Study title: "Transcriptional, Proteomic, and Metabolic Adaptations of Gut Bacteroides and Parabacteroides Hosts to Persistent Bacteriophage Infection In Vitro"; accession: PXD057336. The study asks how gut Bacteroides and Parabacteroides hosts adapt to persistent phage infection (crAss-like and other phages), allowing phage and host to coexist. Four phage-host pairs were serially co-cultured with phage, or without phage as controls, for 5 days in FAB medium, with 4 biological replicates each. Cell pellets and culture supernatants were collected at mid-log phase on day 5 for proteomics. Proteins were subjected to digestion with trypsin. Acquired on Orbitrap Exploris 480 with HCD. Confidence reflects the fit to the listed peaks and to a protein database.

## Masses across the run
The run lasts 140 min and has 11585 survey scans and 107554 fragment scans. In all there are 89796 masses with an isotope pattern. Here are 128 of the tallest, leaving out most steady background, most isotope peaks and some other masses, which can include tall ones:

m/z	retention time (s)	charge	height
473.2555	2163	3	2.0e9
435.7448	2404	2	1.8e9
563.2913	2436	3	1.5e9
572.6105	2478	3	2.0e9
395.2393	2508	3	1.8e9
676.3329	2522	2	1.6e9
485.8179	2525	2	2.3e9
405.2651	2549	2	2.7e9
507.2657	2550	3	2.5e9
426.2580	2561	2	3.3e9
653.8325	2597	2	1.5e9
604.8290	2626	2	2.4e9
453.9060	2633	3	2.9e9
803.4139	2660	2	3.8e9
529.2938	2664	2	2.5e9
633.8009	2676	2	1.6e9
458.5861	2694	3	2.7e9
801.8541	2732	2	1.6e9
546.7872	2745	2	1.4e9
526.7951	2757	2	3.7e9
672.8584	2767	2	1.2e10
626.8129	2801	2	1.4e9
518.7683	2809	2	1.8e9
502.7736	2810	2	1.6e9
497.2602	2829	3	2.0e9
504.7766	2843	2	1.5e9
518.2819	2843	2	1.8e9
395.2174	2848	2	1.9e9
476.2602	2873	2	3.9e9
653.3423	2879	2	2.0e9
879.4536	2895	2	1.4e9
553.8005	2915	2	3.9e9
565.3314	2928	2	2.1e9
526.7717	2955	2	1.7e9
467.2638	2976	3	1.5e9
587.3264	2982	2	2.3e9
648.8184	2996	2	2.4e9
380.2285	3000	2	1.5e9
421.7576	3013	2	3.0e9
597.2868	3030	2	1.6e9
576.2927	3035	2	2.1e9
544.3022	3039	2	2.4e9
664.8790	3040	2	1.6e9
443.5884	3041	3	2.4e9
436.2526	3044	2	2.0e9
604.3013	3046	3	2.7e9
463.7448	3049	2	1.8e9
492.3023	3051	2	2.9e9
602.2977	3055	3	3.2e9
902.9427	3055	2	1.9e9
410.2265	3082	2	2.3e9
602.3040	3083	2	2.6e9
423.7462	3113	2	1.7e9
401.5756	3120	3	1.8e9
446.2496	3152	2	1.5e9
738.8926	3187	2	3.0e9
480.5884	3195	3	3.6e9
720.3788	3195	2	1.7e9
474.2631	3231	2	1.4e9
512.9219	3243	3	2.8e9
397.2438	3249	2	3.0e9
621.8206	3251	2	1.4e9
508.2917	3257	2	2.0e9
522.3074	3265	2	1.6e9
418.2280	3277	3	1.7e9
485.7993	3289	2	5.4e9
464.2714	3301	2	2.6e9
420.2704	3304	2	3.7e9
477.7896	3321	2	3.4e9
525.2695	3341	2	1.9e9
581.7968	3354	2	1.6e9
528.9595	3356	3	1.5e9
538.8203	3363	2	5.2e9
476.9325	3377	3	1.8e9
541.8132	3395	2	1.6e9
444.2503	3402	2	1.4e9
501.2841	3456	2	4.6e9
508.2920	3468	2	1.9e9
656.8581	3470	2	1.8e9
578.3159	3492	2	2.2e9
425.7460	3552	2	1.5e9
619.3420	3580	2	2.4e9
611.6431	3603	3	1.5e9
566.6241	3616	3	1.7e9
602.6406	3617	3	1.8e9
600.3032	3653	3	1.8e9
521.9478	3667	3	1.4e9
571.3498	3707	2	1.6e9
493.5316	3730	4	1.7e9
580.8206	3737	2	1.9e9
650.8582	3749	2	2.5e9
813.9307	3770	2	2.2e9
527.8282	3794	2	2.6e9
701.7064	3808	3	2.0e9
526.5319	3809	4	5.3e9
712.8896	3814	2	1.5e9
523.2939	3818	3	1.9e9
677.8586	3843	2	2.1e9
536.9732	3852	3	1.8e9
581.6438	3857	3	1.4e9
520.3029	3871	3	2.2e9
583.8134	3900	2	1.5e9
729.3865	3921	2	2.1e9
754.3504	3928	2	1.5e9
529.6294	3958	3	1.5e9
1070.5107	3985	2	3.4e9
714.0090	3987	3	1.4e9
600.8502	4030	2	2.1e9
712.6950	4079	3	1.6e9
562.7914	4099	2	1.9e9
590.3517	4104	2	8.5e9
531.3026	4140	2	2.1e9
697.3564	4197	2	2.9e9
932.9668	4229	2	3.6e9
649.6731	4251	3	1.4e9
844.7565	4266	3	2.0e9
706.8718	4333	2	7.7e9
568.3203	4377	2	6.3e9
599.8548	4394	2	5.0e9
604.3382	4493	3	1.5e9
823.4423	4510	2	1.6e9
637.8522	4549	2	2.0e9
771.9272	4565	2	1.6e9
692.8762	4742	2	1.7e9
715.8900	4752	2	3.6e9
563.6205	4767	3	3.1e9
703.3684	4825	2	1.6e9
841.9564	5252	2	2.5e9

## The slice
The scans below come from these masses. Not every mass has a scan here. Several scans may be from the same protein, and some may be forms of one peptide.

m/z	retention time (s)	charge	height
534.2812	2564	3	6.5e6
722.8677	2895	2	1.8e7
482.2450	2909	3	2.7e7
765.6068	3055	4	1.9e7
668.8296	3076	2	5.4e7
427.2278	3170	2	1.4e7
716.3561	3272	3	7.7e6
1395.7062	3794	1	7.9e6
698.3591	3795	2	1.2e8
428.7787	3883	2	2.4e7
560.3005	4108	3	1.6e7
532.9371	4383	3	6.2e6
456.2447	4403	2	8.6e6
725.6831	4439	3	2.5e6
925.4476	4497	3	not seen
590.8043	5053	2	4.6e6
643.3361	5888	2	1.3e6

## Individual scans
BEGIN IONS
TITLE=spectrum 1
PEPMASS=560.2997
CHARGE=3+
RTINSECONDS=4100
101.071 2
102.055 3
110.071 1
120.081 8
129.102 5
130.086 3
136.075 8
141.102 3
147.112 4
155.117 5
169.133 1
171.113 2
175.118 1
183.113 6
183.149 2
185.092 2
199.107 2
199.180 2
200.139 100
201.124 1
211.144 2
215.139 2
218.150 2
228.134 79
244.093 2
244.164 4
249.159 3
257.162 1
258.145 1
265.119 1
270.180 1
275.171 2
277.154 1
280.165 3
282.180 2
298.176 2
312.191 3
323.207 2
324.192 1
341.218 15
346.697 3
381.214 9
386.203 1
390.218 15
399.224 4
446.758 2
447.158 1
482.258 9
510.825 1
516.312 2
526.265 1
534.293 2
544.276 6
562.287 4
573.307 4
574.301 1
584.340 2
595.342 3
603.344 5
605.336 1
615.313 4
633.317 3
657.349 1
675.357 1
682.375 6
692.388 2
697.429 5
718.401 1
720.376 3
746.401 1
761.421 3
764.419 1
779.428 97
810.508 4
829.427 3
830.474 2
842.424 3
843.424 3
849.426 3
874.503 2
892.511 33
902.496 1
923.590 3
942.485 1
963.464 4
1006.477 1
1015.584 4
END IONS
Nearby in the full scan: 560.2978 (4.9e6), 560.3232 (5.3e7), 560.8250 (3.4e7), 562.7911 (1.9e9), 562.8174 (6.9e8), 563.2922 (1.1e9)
What each peak is:
y1 +K	147.112
y2 +Q	275.171
y4 +LQ	516.312
y5 +S	603.344
y7 +NL	830.474
b5	573.307
b6 +F	720.376
b7 +E	849.426
b8 +N	963.464
y1-H2O	129.102
y1-NH3	130.086
y2-H2O	257.162
y2-NH3	258.145
y3-NH3	386.203
y8-NH3	942.485
a6	692.388
immonium Q	101.071
immonium E	102.055
immonium F	120.081
immonium Y	136.075
Ranking:
- YRVPGFENLSLQQK | 0.90
Looks chimeric with: NIIPSITYAK/2 at m/z 560.32, with y2 218.150, b2 228.134, b3 341.218, y3 381.214, y4 482.258, y5 595.342, y6 682.375, y7 779.428, y8 892.511, b8 902.496

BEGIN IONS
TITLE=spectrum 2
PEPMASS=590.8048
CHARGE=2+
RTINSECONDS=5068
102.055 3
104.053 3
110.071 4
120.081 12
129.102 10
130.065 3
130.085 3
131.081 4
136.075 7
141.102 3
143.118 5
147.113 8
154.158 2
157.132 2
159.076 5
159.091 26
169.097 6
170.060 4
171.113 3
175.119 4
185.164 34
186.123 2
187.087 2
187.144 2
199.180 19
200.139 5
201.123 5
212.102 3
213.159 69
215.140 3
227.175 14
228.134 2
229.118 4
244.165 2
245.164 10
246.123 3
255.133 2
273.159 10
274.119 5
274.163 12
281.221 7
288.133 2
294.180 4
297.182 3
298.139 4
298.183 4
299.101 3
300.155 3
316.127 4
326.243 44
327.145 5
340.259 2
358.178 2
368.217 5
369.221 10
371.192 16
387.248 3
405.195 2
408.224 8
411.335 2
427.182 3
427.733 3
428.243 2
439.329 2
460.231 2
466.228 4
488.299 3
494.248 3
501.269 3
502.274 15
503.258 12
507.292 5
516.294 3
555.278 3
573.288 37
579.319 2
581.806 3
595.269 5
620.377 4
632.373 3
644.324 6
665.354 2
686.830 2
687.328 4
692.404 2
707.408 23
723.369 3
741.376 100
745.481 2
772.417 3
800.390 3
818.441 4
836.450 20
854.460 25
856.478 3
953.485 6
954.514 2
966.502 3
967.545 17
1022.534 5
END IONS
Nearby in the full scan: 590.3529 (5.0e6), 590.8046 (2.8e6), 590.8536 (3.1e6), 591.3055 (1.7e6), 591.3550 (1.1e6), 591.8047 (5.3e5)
What each peak is:
y1 +K	147.113
y2 +F	294.180
y3 +N	408.224
y4 +V	507.292
y5 +L	620.377
y6 +S	707.408
y7 +E	836.450
y8 +W	1022.534
y9 2+ +S	555.278
b2 +AS	159.076
y1-H2O	129.102
y1-NH3	130.085
y7-H2O	818.441
y8-NH3 2+	503.258
b3-H2O	327.145
a2	131.081
immonium E	102.055
immonium F	120.081
immonium W	159.091
Ranking:
- ASWESLVNFK | 0.99
Looks chimeric with: VLILPAPAEEK/2 at m/z 590.35, with b2 213.159, b3 326.243, y3 405.195, b4 439.329, y5 573.288, y6 644.324, y7 741.376, y8 854.460, y9 967.545

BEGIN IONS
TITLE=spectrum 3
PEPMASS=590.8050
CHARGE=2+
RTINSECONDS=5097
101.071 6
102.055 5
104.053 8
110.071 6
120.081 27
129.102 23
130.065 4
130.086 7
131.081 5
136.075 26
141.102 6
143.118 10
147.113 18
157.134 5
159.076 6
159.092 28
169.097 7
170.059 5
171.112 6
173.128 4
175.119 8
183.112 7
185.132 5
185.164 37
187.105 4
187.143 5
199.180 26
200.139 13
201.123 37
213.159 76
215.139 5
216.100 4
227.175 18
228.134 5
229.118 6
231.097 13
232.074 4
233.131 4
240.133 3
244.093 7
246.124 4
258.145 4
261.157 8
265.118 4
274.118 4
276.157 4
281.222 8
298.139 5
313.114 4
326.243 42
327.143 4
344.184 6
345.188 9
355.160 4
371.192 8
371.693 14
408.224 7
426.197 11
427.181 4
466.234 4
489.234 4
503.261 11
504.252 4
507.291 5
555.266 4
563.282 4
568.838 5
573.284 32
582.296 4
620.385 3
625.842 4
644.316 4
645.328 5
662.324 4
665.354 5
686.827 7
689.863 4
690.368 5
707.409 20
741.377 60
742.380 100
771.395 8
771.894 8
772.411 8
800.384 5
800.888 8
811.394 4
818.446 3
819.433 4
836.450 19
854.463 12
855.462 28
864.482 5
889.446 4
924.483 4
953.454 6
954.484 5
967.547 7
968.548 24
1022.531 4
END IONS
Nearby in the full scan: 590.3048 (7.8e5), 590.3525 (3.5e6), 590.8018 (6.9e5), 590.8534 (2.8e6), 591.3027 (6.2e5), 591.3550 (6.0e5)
The same precursor as scan 2 and at about the same time. The peaks in common include that scan's b2, y1, y3, y4, y6, y7 and y8.
What each peak is:
y1 +K	147.113
y3 +NF	408.224
y4 +V	507.291
y6 +SL	707.409
y7 +E	836.450
y8 +W	1022.531
b2 +AS	159.076
y1-H2O	129.102
y1-NH3	130.086
y7-H2O	818.446
y8-NH3 2+	503.261
b3-H2O	327.143
a2	131.081
parent-NH3 2+	582.296
immonium E	102.055
immonium F	120.081
immonium W	159.092
Ranking:
- ASWESLVNFK | 0.99
Looks chimeric with: VLILPAPAEEK/2 at m/z 590.35, with b2 213.159, y2 276.157, b3 326.243, y5 573.284, y7 741.377, y8 854.463, y9 967.547

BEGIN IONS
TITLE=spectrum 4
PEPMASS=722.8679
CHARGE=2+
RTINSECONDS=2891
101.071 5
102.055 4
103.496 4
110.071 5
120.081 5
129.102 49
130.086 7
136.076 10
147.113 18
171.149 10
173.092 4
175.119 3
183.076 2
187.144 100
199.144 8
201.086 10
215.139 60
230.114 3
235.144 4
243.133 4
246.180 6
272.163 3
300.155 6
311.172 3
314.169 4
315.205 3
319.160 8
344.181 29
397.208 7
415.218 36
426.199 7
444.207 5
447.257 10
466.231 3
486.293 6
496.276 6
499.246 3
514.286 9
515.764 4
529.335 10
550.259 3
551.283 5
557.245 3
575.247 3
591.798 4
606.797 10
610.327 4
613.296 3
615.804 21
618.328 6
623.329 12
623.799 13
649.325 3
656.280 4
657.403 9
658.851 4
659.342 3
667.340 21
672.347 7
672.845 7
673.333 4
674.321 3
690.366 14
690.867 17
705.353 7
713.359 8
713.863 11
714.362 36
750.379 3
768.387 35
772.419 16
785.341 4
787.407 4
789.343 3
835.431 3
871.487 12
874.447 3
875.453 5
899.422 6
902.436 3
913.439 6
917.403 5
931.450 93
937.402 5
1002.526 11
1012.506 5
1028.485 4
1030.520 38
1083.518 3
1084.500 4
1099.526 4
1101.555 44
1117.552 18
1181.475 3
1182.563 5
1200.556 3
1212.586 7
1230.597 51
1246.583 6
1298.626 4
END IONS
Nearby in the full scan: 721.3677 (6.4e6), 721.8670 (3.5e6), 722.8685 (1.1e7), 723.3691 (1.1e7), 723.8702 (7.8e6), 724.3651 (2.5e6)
What each peak is:
y1 +K	147.113
y3 +GD	319.160
y4 +K	447.257
y6 +GY	667.340
y7 +T	768.387
y8 +Y	931.450
y8 2+	466.231
y9 +V	1030.520
y9 2+	515.764
y10 +A	1101.555
y10 2+	551.283
y11 +E	1230.597
y11 2+	615.804
y12 2+ +L	672.347
b2 +TL	215.139
b3 +E	344.181
b4 +A	415.218
b5 +V	514.286
b12	1298.626
y1-H2O	129.102
y1-NH3	130.086
y6-H2O	649.325
y7-H2O	750.379
y8-H2O	913.439
y9-H2O	1012.506
y11-H2O	1212.586
y11-H2O 2+	606.797
b4-H2O	397.208
b5-H2O	496.276
b6-H2O	659.342
a2	187.144
a5	486.293
parent-H2O 2+	713.863
parent-NH3 2+	714.362
int. LE	243.133
int. EAV	300.155
int. LEA	314.169
immonium E	102.055
immonium Y	136.076
y12 2+ isotope	672.845
Ranking:
- TLEAVYTGYKGDK | 0.99
Looks chimeric with: EAKDMVDGAPSVVK/2 at m/z 723.37, with b2 201.086, y2 246.180, b4 444.207, y5 529.335, b5 575.247, b6 674.321, y8 772.419, b7 789.343, y9 871.487, b9 917.403, y10 1002.526, y11 1117.552, b12 1200.556

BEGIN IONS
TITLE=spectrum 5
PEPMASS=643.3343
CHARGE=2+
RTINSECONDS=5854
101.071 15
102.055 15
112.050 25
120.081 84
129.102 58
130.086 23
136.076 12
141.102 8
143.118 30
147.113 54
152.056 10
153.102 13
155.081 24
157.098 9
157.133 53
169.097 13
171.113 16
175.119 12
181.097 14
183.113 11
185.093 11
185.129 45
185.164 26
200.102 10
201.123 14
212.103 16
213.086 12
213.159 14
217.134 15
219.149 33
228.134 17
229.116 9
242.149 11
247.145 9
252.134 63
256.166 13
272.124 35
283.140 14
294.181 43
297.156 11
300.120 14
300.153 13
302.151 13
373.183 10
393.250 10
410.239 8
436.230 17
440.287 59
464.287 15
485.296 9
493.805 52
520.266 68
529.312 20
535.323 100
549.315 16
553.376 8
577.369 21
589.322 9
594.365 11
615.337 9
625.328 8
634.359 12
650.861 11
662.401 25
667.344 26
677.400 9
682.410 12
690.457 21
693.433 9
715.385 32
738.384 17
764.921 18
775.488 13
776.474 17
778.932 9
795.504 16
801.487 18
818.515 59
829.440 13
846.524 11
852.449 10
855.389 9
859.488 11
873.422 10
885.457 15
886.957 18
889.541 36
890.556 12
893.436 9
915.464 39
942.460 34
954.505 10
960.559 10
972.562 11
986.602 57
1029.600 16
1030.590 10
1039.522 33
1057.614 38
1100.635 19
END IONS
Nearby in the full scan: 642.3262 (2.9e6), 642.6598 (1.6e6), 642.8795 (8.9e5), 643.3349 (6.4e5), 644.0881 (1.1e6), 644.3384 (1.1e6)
What each peak is:
y1 +K	147.113
y2 +F	294.181
y5 +PEF	667.344
y6 +A	738.384
y7 +F	885.457
y9 +PG	1039.522
y9 2+	520.266
b2 +FV	247.145
y1-H2O	129.102
y1-NH3	130.086
a2	219.149
int. PGF	302.151
immonium E	102.055
immonium F	120.081
Ranking:
- FVPGFAPEFFK | 0.99

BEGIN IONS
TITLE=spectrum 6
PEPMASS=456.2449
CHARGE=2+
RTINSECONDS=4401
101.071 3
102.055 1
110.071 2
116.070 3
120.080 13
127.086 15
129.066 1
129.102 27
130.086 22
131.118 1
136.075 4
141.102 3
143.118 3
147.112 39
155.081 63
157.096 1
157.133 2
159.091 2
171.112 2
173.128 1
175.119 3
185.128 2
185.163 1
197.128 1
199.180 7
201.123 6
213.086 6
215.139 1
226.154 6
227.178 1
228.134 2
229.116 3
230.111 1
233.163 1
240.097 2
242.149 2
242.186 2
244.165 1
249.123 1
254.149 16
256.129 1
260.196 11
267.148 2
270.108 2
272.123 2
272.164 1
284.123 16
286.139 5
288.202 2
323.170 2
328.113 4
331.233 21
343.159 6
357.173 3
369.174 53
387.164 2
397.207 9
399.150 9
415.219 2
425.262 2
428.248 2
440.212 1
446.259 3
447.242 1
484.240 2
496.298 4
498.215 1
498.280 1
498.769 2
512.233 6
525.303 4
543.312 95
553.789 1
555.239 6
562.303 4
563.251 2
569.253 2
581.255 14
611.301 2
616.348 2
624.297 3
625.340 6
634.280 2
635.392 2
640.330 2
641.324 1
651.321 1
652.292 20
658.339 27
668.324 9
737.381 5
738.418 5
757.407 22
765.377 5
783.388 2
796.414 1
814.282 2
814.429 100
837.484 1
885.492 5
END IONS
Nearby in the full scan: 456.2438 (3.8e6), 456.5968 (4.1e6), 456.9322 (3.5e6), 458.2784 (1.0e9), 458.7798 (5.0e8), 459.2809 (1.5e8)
What each peak is:
y1 +K	147.112
y2 +L	260.196
y3 +A	331.233
y4 +D	446.259
y5 +P	543.312
y6 +D	658.339
y7 +V	757.407
y8 +G	814.429
b2 +PG	155.081
b3 +V	254.149
b4 +D	369.174
b6 +PD	581.255
b7 +A	652.292
b8 +L	765.377
y1-H2O	129.102
y1-NH3	130.086
y2-H2O	242.186
y4-H2O	428.248
y5-H2O	525.303
y6-H2O	640.330
y8-H2O	796.414
b7-H2O	634.280
a2	127.086
a3	226.154
a7	624.297
a8	737.381
parent-H2O 2+	447.242
int. GV	157.096
int. AL-CO	157.133
int. AL	185.128
int. DP	213.086
int. GVD	272.123
int. PDA	284.123
int. DPD	328.113
int. PDAL	397.207
int. DPDA	399.150
Ranking:
- PGVDPDALK | 0.99

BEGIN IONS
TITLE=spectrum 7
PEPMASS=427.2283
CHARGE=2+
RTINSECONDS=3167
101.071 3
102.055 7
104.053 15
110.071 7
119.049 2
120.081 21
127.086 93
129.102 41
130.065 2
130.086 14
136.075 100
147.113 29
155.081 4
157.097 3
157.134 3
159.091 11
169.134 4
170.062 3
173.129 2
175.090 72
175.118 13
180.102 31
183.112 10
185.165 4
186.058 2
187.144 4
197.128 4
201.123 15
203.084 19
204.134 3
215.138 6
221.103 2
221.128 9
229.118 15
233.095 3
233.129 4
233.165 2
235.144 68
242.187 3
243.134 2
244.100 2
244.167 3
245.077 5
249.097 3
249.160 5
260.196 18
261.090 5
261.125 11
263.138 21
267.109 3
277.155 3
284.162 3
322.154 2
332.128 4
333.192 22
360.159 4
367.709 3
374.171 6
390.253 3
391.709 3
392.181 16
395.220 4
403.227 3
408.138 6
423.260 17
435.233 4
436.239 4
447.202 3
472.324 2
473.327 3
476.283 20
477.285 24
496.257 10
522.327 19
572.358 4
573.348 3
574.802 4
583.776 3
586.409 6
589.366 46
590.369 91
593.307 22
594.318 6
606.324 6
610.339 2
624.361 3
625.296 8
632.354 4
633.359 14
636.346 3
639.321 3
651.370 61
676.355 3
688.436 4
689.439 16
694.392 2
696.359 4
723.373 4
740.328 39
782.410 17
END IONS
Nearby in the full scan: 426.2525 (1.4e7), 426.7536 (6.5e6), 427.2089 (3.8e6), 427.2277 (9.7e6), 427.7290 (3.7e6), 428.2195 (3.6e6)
What each peak is:
y1 +K	147.113
y2 +L	260.196
y3 +Y	423.260
y4 +V	522.327
y5 +E	651.370
y6 +M	782.410
y6 2+	391.709
b2 +AM	203.084
b3 +E	332.128
y1-H2O	129.102
y1-NH3	130.086
y2-H2O	242.187
y5-H2O	633.359
a2	175.090
int. MEV	360.159
int. EVY-H2O	374.171
int. EVY	392.181
immonium E	102.055
immonium M	104.053
immonium Y	136.075
Ranking:
- AMEVYLK | 0.99

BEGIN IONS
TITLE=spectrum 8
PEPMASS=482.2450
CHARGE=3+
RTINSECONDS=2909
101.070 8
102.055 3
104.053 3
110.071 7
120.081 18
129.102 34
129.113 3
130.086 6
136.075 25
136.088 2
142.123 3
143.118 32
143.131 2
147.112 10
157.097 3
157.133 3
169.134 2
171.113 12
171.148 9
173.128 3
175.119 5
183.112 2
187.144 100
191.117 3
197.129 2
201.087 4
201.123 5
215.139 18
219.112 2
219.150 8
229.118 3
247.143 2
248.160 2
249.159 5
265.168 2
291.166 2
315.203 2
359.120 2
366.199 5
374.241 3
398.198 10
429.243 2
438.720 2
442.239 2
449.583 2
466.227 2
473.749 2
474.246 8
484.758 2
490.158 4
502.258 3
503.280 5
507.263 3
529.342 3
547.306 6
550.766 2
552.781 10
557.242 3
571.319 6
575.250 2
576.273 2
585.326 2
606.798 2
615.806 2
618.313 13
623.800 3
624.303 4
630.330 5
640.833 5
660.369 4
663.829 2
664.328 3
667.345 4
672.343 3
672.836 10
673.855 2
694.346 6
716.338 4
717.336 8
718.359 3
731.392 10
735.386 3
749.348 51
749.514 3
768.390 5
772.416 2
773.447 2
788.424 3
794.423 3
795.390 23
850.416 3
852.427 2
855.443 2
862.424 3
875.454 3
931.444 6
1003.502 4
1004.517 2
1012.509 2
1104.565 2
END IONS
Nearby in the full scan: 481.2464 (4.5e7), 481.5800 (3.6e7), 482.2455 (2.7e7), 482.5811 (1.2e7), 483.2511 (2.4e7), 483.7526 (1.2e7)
The same neutral mass as scan 4, at another charge and at about the same time. Recurring here: scan 4's b2, y1, y6, y7, y8, y8 2+, y11 2+ and y12 2+.
What each peak is:
y1 +K	147.112
y6	667.345
y7 +T	768.390
y8 +Y	931.444
y8 2+	466.227
y11 2+ +EAV	615.806
y12 2+ +L	672.343
b2 +TL	215.139
y1-H2O	129.102
y1-NH3	130.086
y4-H2O	429.243
y9-H2O	1012.509
y11-H2O 2+	606.798
y12-NH3 2+	663.829
b2-H2O	197.129
a2	187.144
immonium E	102.055
immonium Y	136.075
y12-NH3 2+ isotope	664.328
Ranking:
- TLEAVYTGYKGDK | 0.90

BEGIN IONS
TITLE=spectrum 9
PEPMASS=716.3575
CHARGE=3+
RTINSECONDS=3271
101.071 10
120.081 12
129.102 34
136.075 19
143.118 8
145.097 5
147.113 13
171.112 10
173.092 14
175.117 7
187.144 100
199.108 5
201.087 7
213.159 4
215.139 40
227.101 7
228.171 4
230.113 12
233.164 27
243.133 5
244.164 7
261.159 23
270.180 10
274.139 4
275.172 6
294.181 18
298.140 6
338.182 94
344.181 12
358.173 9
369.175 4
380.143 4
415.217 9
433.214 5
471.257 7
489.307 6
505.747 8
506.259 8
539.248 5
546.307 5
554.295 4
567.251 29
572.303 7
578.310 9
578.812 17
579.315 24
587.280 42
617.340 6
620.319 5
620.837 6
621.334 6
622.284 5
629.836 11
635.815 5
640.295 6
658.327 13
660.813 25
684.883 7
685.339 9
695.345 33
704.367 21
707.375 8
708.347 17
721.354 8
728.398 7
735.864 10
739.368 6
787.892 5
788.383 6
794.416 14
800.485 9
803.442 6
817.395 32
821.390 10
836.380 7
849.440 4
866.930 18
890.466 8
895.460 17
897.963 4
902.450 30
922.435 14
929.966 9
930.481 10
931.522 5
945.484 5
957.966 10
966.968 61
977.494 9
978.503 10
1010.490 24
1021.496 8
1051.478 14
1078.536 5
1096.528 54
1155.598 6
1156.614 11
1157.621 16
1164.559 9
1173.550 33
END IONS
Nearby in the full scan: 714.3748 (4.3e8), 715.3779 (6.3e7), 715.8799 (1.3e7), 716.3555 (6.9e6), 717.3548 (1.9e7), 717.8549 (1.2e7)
Relative to scan 4, this peptide measures about 702.33 Da heavier. Recurring here: scan 4's b2, b3, b4 and y1. Moved by the same mass, divided by the ion's charge: that scan's y3 to 1021.496 (y9 here), y8 2+ to 817.395 (y14 2+ here), y9 2+ to 866.930 (y15 2+ here), y10 2+ to 902.450 (y16 2+ here), y11 2+ to 966.968 (y17 2+ here).
What each peak is:
y1 +K	147.113
y2 +F	294.181
y4 +PD	506.259
y6 +NT	721.354
y7 +K	849.440
y9 +GD	1021.496
y12 2+ +GYK	685.339
y13 2+ +T	735.864
y14 2+ +Y	817.395
y15 2+ +V	866.930
y16 2+ +A	902.450
y17 2+ +E	966.968
b2 +TL	215.139
b3 +E	344.181
b4 +A	415.217
y1-H2O	129.102
y17-H2O 2+	957.966
a2	187.144
int. DKN	358.173
immonium F	120.081
immonium Y	136.075
Ranking:
- TLEAVYTGYKGDKNTPDFK | 0.99
Looks chimeric with: LFYDTVKGGDYR/2 at m/z 717.36, with y1 175.117, b2 261.159, y2 338.182, b4 539.248, y5 567.251, b5 640.295, y6 695.345, b6 739.368, y7 794.416, y8 895.460, y9 1010.490, b10 1096.528, y10 1173.550

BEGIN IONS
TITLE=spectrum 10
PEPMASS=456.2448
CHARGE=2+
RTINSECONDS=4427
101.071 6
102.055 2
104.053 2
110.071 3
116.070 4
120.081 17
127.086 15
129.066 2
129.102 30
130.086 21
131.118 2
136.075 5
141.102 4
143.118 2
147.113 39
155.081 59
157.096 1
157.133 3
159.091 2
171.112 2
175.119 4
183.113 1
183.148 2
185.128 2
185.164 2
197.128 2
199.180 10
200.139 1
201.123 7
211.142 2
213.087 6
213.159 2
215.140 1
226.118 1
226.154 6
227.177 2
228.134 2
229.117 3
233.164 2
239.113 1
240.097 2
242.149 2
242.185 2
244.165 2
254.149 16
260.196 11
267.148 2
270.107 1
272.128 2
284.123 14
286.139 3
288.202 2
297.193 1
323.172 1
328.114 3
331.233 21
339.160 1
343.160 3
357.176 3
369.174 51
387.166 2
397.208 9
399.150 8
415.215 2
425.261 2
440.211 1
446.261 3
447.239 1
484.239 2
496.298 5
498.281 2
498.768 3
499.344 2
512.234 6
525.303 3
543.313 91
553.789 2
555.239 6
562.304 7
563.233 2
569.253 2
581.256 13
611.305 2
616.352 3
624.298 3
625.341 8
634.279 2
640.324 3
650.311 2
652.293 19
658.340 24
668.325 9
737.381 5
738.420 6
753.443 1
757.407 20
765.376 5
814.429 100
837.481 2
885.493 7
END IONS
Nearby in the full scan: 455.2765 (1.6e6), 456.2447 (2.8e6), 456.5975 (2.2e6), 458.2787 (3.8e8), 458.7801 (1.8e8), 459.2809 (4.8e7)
Same precursor as scan 6 and at about the same time. Shared peaks include that scan's y1, y2, y3, y4, y5, y6, y7 and y8.
What each peak is:
y1 +K	147.113
y2 +L	260.196
y3 +A	331.233
y4 +D	446.261
y5 +P	543.313
y6 +D	658.340
y7 +V	757.407
y8 +G	814.429
b2 +PG	155.081
b3 +V	254.149
b4 +D	369.174
b6 +PD	581.256
b7 +A	652.293
b8 +L	765.376
y1-H2O	129.102
y1-NH3	130.086
y2-H2O	242.185
y5-H2O	525.303
y6-H2O	640.324
b7-H2O	634.279
a2	127.086
a3	226.154
a7	624.298
a8	737.381
parent-H2O 2+	447.239
int. GV	157.096
int. AL-CO	157.133
int. AL	185.128
int. DP	213.087
int. PDA	284.123
int. DPD	328.114
int. PDAL	397.208
int. DPDA	399.150
Ranking:
- PGVDPDALK | 0.99

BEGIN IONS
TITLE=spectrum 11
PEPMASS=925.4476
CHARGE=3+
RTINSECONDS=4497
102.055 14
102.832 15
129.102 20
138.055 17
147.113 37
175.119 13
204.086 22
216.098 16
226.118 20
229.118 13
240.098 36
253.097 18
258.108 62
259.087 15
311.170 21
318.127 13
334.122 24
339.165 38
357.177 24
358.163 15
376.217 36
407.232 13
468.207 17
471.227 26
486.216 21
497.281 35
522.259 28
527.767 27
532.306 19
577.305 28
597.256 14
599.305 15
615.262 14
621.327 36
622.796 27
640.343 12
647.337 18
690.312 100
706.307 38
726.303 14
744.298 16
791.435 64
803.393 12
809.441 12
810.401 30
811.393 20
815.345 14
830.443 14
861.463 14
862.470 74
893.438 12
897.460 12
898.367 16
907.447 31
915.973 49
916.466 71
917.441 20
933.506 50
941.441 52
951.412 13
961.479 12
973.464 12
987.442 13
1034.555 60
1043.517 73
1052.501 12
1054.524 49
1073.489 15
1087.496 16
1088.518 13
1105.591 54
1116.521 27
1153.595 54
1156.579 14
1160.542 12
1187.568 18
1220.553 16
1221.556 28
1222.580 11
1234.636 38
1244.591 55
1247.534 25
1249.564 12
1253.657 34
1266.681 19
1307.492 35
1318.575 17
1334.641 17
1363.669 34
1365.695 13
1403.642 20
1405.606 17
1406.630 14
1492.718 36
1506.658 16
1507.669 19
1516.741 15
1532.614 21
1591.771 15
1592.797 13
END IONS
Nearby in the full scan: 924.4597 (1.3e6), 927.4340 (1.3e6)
What each peak is:
y1 +K	147.113
y3 +TQ	376.217
y5 +GV	532.306
y6 +D	647.337
y7 +Y	810.401
y8 +Y	973.464
y9 +N	1087.496
y10 +C[+57.0215]	1247.534
y11 +A	1318.575
y12 +S	1405.606
y13 +T	1506.658
b6	640.343
b9 +GED	941.441
b9 2+	471.227
b10 +L	1054.524
b10 2+	527.767
b11 +V	1153.595
b11 2+	577.305
b12 +L	1266.681
b23 2+	1249.564
y1-H2O	129.102
y10-H2O 2+	615.262
y16-H2O 2+	907.447
int. AGE-H2O	240.098
int. AGE	258.108
int. EDL	358.163
immonium E	102.055
y13 isotope	1507.669
Ranking:
- RVNQAAGEDLVLTSAC[+57.0215]NYYDGVTQK picked at isotope +2 | 0.98

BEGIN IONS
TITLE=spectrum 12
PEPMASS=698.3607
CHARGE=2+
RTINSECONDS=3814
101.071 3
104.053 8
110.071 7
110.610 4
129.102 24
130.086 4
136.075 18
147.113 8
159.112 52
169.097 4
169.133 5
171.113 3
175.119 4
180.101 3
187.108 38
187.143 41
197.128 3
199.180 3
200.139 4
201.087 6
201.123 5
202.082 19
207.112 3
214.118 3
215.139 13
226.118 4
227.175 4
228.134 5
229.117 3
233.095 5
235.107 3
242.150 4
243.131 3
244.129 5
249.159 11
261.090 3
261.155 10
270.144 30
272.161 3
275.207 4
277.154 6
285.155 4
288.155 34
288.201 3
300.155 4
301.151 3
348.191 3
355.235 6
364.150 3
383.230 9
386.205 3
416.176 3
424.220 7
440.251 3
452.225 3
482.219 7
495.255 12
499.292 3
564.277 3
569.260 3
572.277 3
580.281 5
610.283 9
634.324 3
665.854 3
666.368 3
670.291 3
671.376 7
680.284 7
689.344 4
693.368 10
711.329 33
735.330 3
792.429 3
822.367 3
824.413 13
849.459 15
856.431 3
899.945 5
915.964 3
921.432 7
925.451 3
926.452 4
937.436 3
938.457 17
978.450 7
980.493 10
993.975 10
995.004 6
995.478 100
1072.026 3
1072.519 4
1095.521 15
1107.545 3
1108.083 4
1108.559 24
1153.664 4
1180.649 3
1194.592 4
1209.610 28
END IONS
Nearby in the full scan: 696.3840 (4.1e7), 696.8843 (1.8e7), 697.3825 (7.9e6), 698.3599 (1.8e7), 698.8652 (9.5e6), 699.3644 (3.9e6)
What each peak is:
y1 +K	147.113
y2 +N	261.155
y3 +Y	424.220
y4 +A	495.255
y5 +D	610.283
y6 +T	711.329
y7 +I	824.413
y8 +N	938.457
y9 +G	995.478
y10 +I	1108.559
y11 +T	1209.610
b2 +SV	187.108
b3 +T	288.155
y1-H2O	129.102
y1-NH3	130.086
y2-NH3	244.129
y8-NH3	921.432
y9-NH3	978.450
b2-H2O	169.097
b3-H2O	270.144
b4-H2O	383.230
b5-H2O	440.251
a2	159.112
int. IG	171.113
int. TI-CO	187.143
int. TI-H2O	197.128
int. NI-CO	200.139
int. VT	201.123
int. AY-CO	207.112
int. TI	215.139
int. NI	228.134
int. AY	235.107
int. TIG	272.161
int. IGN	285.155
int. TIGN	386.205
immonium Y	136.075
Ranking:
- SVTIGNITDAYNK | 0.99

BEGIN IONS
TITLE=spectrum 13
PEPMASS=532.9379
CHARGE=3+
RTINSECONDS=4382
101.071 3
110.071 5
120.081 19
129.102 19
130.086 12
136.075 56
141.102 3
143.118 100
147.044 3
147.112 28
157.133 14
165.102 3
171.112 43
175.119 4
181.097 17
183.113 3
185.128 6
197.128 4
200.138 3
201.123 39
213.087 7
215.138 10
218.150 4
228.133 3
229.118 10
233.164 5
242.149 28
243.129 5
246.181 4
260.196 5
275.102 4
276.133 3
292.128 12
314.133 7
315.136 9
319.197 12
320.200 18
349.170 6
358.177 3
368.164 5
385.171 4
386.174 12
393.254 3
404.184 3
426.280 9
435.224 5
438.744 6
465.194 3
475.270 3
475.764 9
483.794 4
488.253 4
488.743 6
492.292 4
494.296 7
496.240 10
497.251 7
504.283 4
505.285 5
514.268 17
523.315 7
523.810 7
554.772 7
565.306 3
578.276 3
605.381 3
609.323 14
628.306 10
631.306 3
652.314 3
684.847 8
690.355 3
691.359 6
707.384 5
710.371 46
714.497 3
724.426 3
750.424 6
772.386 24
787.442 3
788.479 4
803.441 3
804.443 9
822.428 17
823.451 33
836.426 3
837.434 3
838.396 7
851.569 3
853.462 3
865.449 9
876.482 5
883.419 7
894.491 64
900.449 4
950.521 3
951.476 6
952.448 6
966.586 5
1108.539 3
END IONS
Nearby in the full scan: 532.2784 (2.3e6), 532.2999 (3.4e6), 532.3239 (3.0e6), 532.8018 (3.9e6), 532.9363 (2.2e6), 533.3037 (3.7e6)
What each peak is:
y1 +R	175.119
y4 +YNL	565.306
y6 +GK	750.424
y7 +N[+0.9840]	865.449
y9 +DQ	1108.539
y9 2+	554.772
y10 2+ +F	628.306
y11 2+ +L	684.847
b2 +DI	229.118
y8-NH3 2+	488.743
a2	201.123
immonium Q	101.071
immonium F	120.081
immonium Y	136.075
Ranking:
- DILFDQN[+0.9840]GKYNLR | 0.85
- anything else | 0.15

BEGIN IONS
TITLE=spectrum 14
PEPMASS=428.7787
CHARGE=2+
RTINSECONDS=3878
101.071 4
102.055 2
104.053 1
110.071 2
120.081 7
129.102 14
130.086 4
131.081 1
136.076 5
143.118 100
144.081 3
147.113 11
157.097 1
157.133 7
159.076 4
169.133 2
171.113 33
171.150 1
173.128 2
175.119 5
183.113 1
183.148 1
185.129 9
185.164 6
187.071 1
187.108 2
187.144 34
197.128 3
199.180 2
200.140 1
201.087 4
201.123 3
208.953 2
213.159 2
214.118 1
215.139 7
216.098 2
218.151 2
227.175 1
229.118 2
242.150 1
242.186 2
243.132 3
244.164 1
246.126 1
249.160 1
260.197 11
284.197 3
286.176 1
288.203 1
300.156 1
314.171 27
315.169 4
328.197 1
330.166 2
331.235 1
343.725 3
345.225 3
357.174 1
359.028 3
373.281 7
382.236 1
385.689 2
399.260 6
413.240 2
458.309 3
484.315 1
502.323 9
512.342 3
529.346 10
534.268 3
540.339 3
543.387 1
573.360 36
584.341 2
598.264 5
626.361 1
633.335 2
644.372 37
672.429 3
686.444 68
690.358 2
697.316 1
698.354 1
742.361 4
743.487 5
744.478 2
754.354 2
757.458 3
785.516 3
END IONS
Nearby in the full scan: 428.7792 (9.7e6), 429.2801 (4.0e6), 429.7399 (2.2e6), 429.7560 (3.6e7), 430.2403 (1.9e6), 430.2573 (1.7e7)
What each peak is:
y1 +K	147.113
y2 +I	260.197
y3 +L	373.281
y4 +E	502.323
y5 +A	573.360
y6 +I	686.444
y6 2+	343.725
y7 +V	785.516
b2 +AV	171.113
b3 +I	284.197
y1-H2O	129.102
y1-NH3	130.086
y2-H2O	242.186
y4-H2O	484.315
a2	143.118
int. IA-CO	157.133
int. IA	185.129
int. VI-CO	185.164
int. LI-CO	199.180
int. AE	201.087
int. VI	213.159
int. LI	227.175
int. EL	243.132
int. IAE	314.171
int. VIAE	413.240
immonium E	102.055
Ranking:
- AVIAELIK | 0.99
Looks chimeric with: TLDALGLR/2 at m/z 429.76, with y1 175.119, b2 215.139, y2 288.203, b3 330.166, y3 345.225, y4 458.309, y5 529.346, y6 644.372, y7 757.458

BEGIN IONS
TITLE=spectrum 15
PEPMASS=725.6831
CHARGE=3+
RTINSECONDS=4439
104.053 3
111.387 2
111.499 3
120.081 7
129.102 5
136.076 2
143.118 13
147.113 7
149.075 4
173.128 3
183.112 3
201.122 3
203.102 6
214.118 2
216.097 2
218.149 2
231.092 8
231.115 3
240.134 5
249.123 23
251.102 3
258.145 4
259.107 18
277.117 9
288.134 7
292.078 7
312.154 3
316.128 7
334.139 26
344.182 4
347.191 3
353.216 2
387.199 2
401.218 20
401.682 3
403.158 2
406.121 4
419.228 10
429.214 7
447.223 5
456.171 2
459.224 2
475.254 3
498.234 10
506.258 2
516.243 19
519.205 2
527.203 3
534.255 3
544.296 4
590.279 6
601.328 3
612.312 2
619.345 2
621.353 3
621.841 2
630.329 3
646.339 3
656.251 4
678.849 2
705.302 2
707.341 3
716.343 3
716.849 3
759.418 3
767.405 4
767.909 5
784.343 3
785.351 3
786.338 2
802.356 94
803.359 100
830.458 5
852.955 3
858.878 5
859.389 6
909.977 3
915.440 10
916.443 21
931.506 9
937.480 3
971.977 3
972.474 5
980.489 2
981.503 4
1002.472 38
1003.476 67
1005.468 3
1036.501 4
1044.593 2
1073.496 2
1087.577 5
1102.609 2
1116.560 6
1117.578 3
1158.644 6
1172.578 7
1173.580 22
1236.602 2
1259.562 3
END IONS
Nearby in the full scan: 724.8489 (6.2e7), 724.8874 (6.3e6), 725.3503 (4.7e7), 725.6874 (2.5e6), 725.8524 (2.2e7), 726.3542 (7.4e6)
What each peak is:
y1 +K	147.113
y9	1073.496
y10 +W	1259.562
y15 2+	858.878
y16 2+ +I	915.440
y17 2+ +I	971.977
y18 2+ +E	1036.501
b3 +TEI	344.182
b5 +IS	544.296
b6 +G	601.328
y1-H2O	129.102
a2	203.102
immonium F	120.081
y17 2+ isotope	972.474
Ranking:
- TEIISGNAQWFEDHSPVDK picked at isotope +2 | 0.55
- anything else | 0.45

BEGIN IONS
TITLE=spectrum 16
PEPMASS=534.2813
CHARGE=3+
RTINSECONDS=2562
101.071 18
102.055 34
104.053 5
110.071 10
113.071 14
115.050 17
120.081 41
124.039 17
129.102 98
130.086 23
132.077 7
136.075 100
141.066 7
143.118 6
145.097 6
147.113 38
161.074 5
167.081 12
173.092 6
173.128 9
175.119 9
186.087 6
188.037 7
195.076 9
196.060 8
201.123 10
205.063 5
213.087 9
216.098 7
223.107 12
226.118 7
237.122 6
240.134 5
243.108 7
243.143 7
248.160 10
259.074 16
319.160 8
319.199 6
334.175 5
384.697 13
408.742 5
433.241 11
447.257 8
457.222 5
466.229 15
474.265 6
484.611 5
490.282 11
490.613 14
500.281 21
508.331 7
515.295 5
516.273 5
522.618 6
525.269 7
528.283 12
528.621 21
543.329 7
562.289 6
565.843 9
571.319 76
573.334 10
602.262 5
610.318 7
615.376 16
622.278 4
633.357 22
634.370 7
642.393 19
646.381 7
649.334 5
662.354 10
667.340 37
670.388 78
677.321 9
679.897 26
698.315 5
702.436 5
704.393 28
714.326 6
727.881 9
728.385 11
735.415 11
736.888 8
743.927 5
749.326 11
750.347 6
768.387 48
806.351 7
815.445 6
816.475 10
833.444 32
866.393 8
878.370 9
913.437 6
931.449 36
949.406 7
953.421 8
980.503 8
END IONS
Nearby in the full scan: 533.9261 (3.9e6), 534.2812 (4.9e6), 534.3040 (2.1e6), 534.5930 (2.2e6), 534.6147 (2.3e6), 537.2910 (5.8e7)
Against scan 4, this peptide measures about 156.10 Da heavier. Shared peaks include that scan's y1, y3, y4, y6, y7, y8 and y8 2+. Shifted by that mass: that scan's b3 to 500.281 (b4 here), b4 to 571.319 (b5 here), b5 to 670.388 (b6 here).
What each peak is:
y1 +K	147.113
y3 +GD	319.160
y4 +K	447.257
y5 +Y	610.318
y6 +G	667.340
y6 2+	334.175
y7 +T	768.387
y7 2+	384.697
y8 +Y	931.449
y8 2+	466.229
b4	500.281
b5 +A	571.319
b6 +V	670.388
b7 +Y	833.444
y1-H2O	129.102
y1-NH3	130.086
y6-H2O	649.334
y8-H2O	913.437
y8-H2O 2+	457.222
b7-H2O	815.445
a6	642.393
parent-H2O 3+	528.283
immonium E	102.055
immonium Y	136.075
parent-H2O 3+ isotope	528.621
Ranking:
- RTLEAVYTGYKGDK | 0.99
Looks chimeric with: EM[+15.9949]TNKFEAVTNATK/3 at m/z 533.93, with y2 248.160, y3 319.199, y4 433.241, y6 633.357, y7 704.393, y9 980.503

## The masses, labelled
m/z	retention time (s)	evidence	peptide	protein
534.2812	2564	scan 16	RTLEAVYTGYKGDK	Dihydrofolate reductase (A0A412P7R9)
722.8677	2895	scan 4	TLEAVYTGYKGDK	Dihydrofolate reductase (A0A412P7R9)
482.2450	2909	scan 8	TLEAVYTGYKGDK	Dihydrofolate reductase (A0A412P7R9)
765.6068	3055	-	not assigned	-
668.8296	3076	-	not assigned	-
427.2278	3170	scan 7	AMEVYLK	Dihydrofolate reductase (A0A412P7R9)
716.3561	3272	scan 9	TLEAVYTGYKGDKNTPDFK	Dihydrofolate reductase (A0A412P7R9)
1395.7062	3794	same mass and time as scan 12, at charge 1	SVTIGNITDAYNK	Dihydrofolate reductase (A0A412P7R9)
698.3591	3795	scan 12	SVTIGNITDAYNK	Dihydrofolate reductase (A0A412P7R9)
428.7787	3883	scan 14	AVIAELIK	Dihydrofolate reductase (A0A412P7R9)
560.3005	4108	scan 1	YRVPGFENLSLQQK	Dihydrofolate reductase (A0A412P7R9)
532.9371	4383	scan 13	DILFDQN[+0.9840]GKYNLR	Dihydrofolate reductase (A0A412P7R9)
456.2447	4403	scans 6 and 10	PGVDPDALK	Dihydrofolate reductase (A0A412P7R9)
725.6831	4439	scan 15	TEIISGNAQWFEDHSPVDK picked at isotope +2 (uncertain)	Dihydrofolate reductase (A0A412P7R9), if the peptide is right
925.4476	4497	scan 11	RVNQAAGEDLVLTSAC[+57.0215]NYYDGVTQK picked at isotope +2	Dihydrofolate reductase (A0A412P7R9)
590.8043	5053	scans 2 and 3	ASWESLVNFK	Dihydrofolate reductase (A0A412P7R9)
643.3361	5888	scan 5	FVPGFAPEFFK	Dihydrofolate reductase (A0A412P7R9)

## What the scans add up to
- Scans 1, 2, 3, 4, 5, 6, 7, 8, 9, 10, 11, 12, 13, 14 and 16: 12 peptides of Dihydrofolate reductase (DWX27_14270, A0A412P7R9, Bacteroides intestinalis). These scans cover residues 45-58, 73-85, 88-114, 131-141, 180-204, 273-280, 323-332, 406-418 and 466-474 of its 681 residues. Scan 15 may belong here too.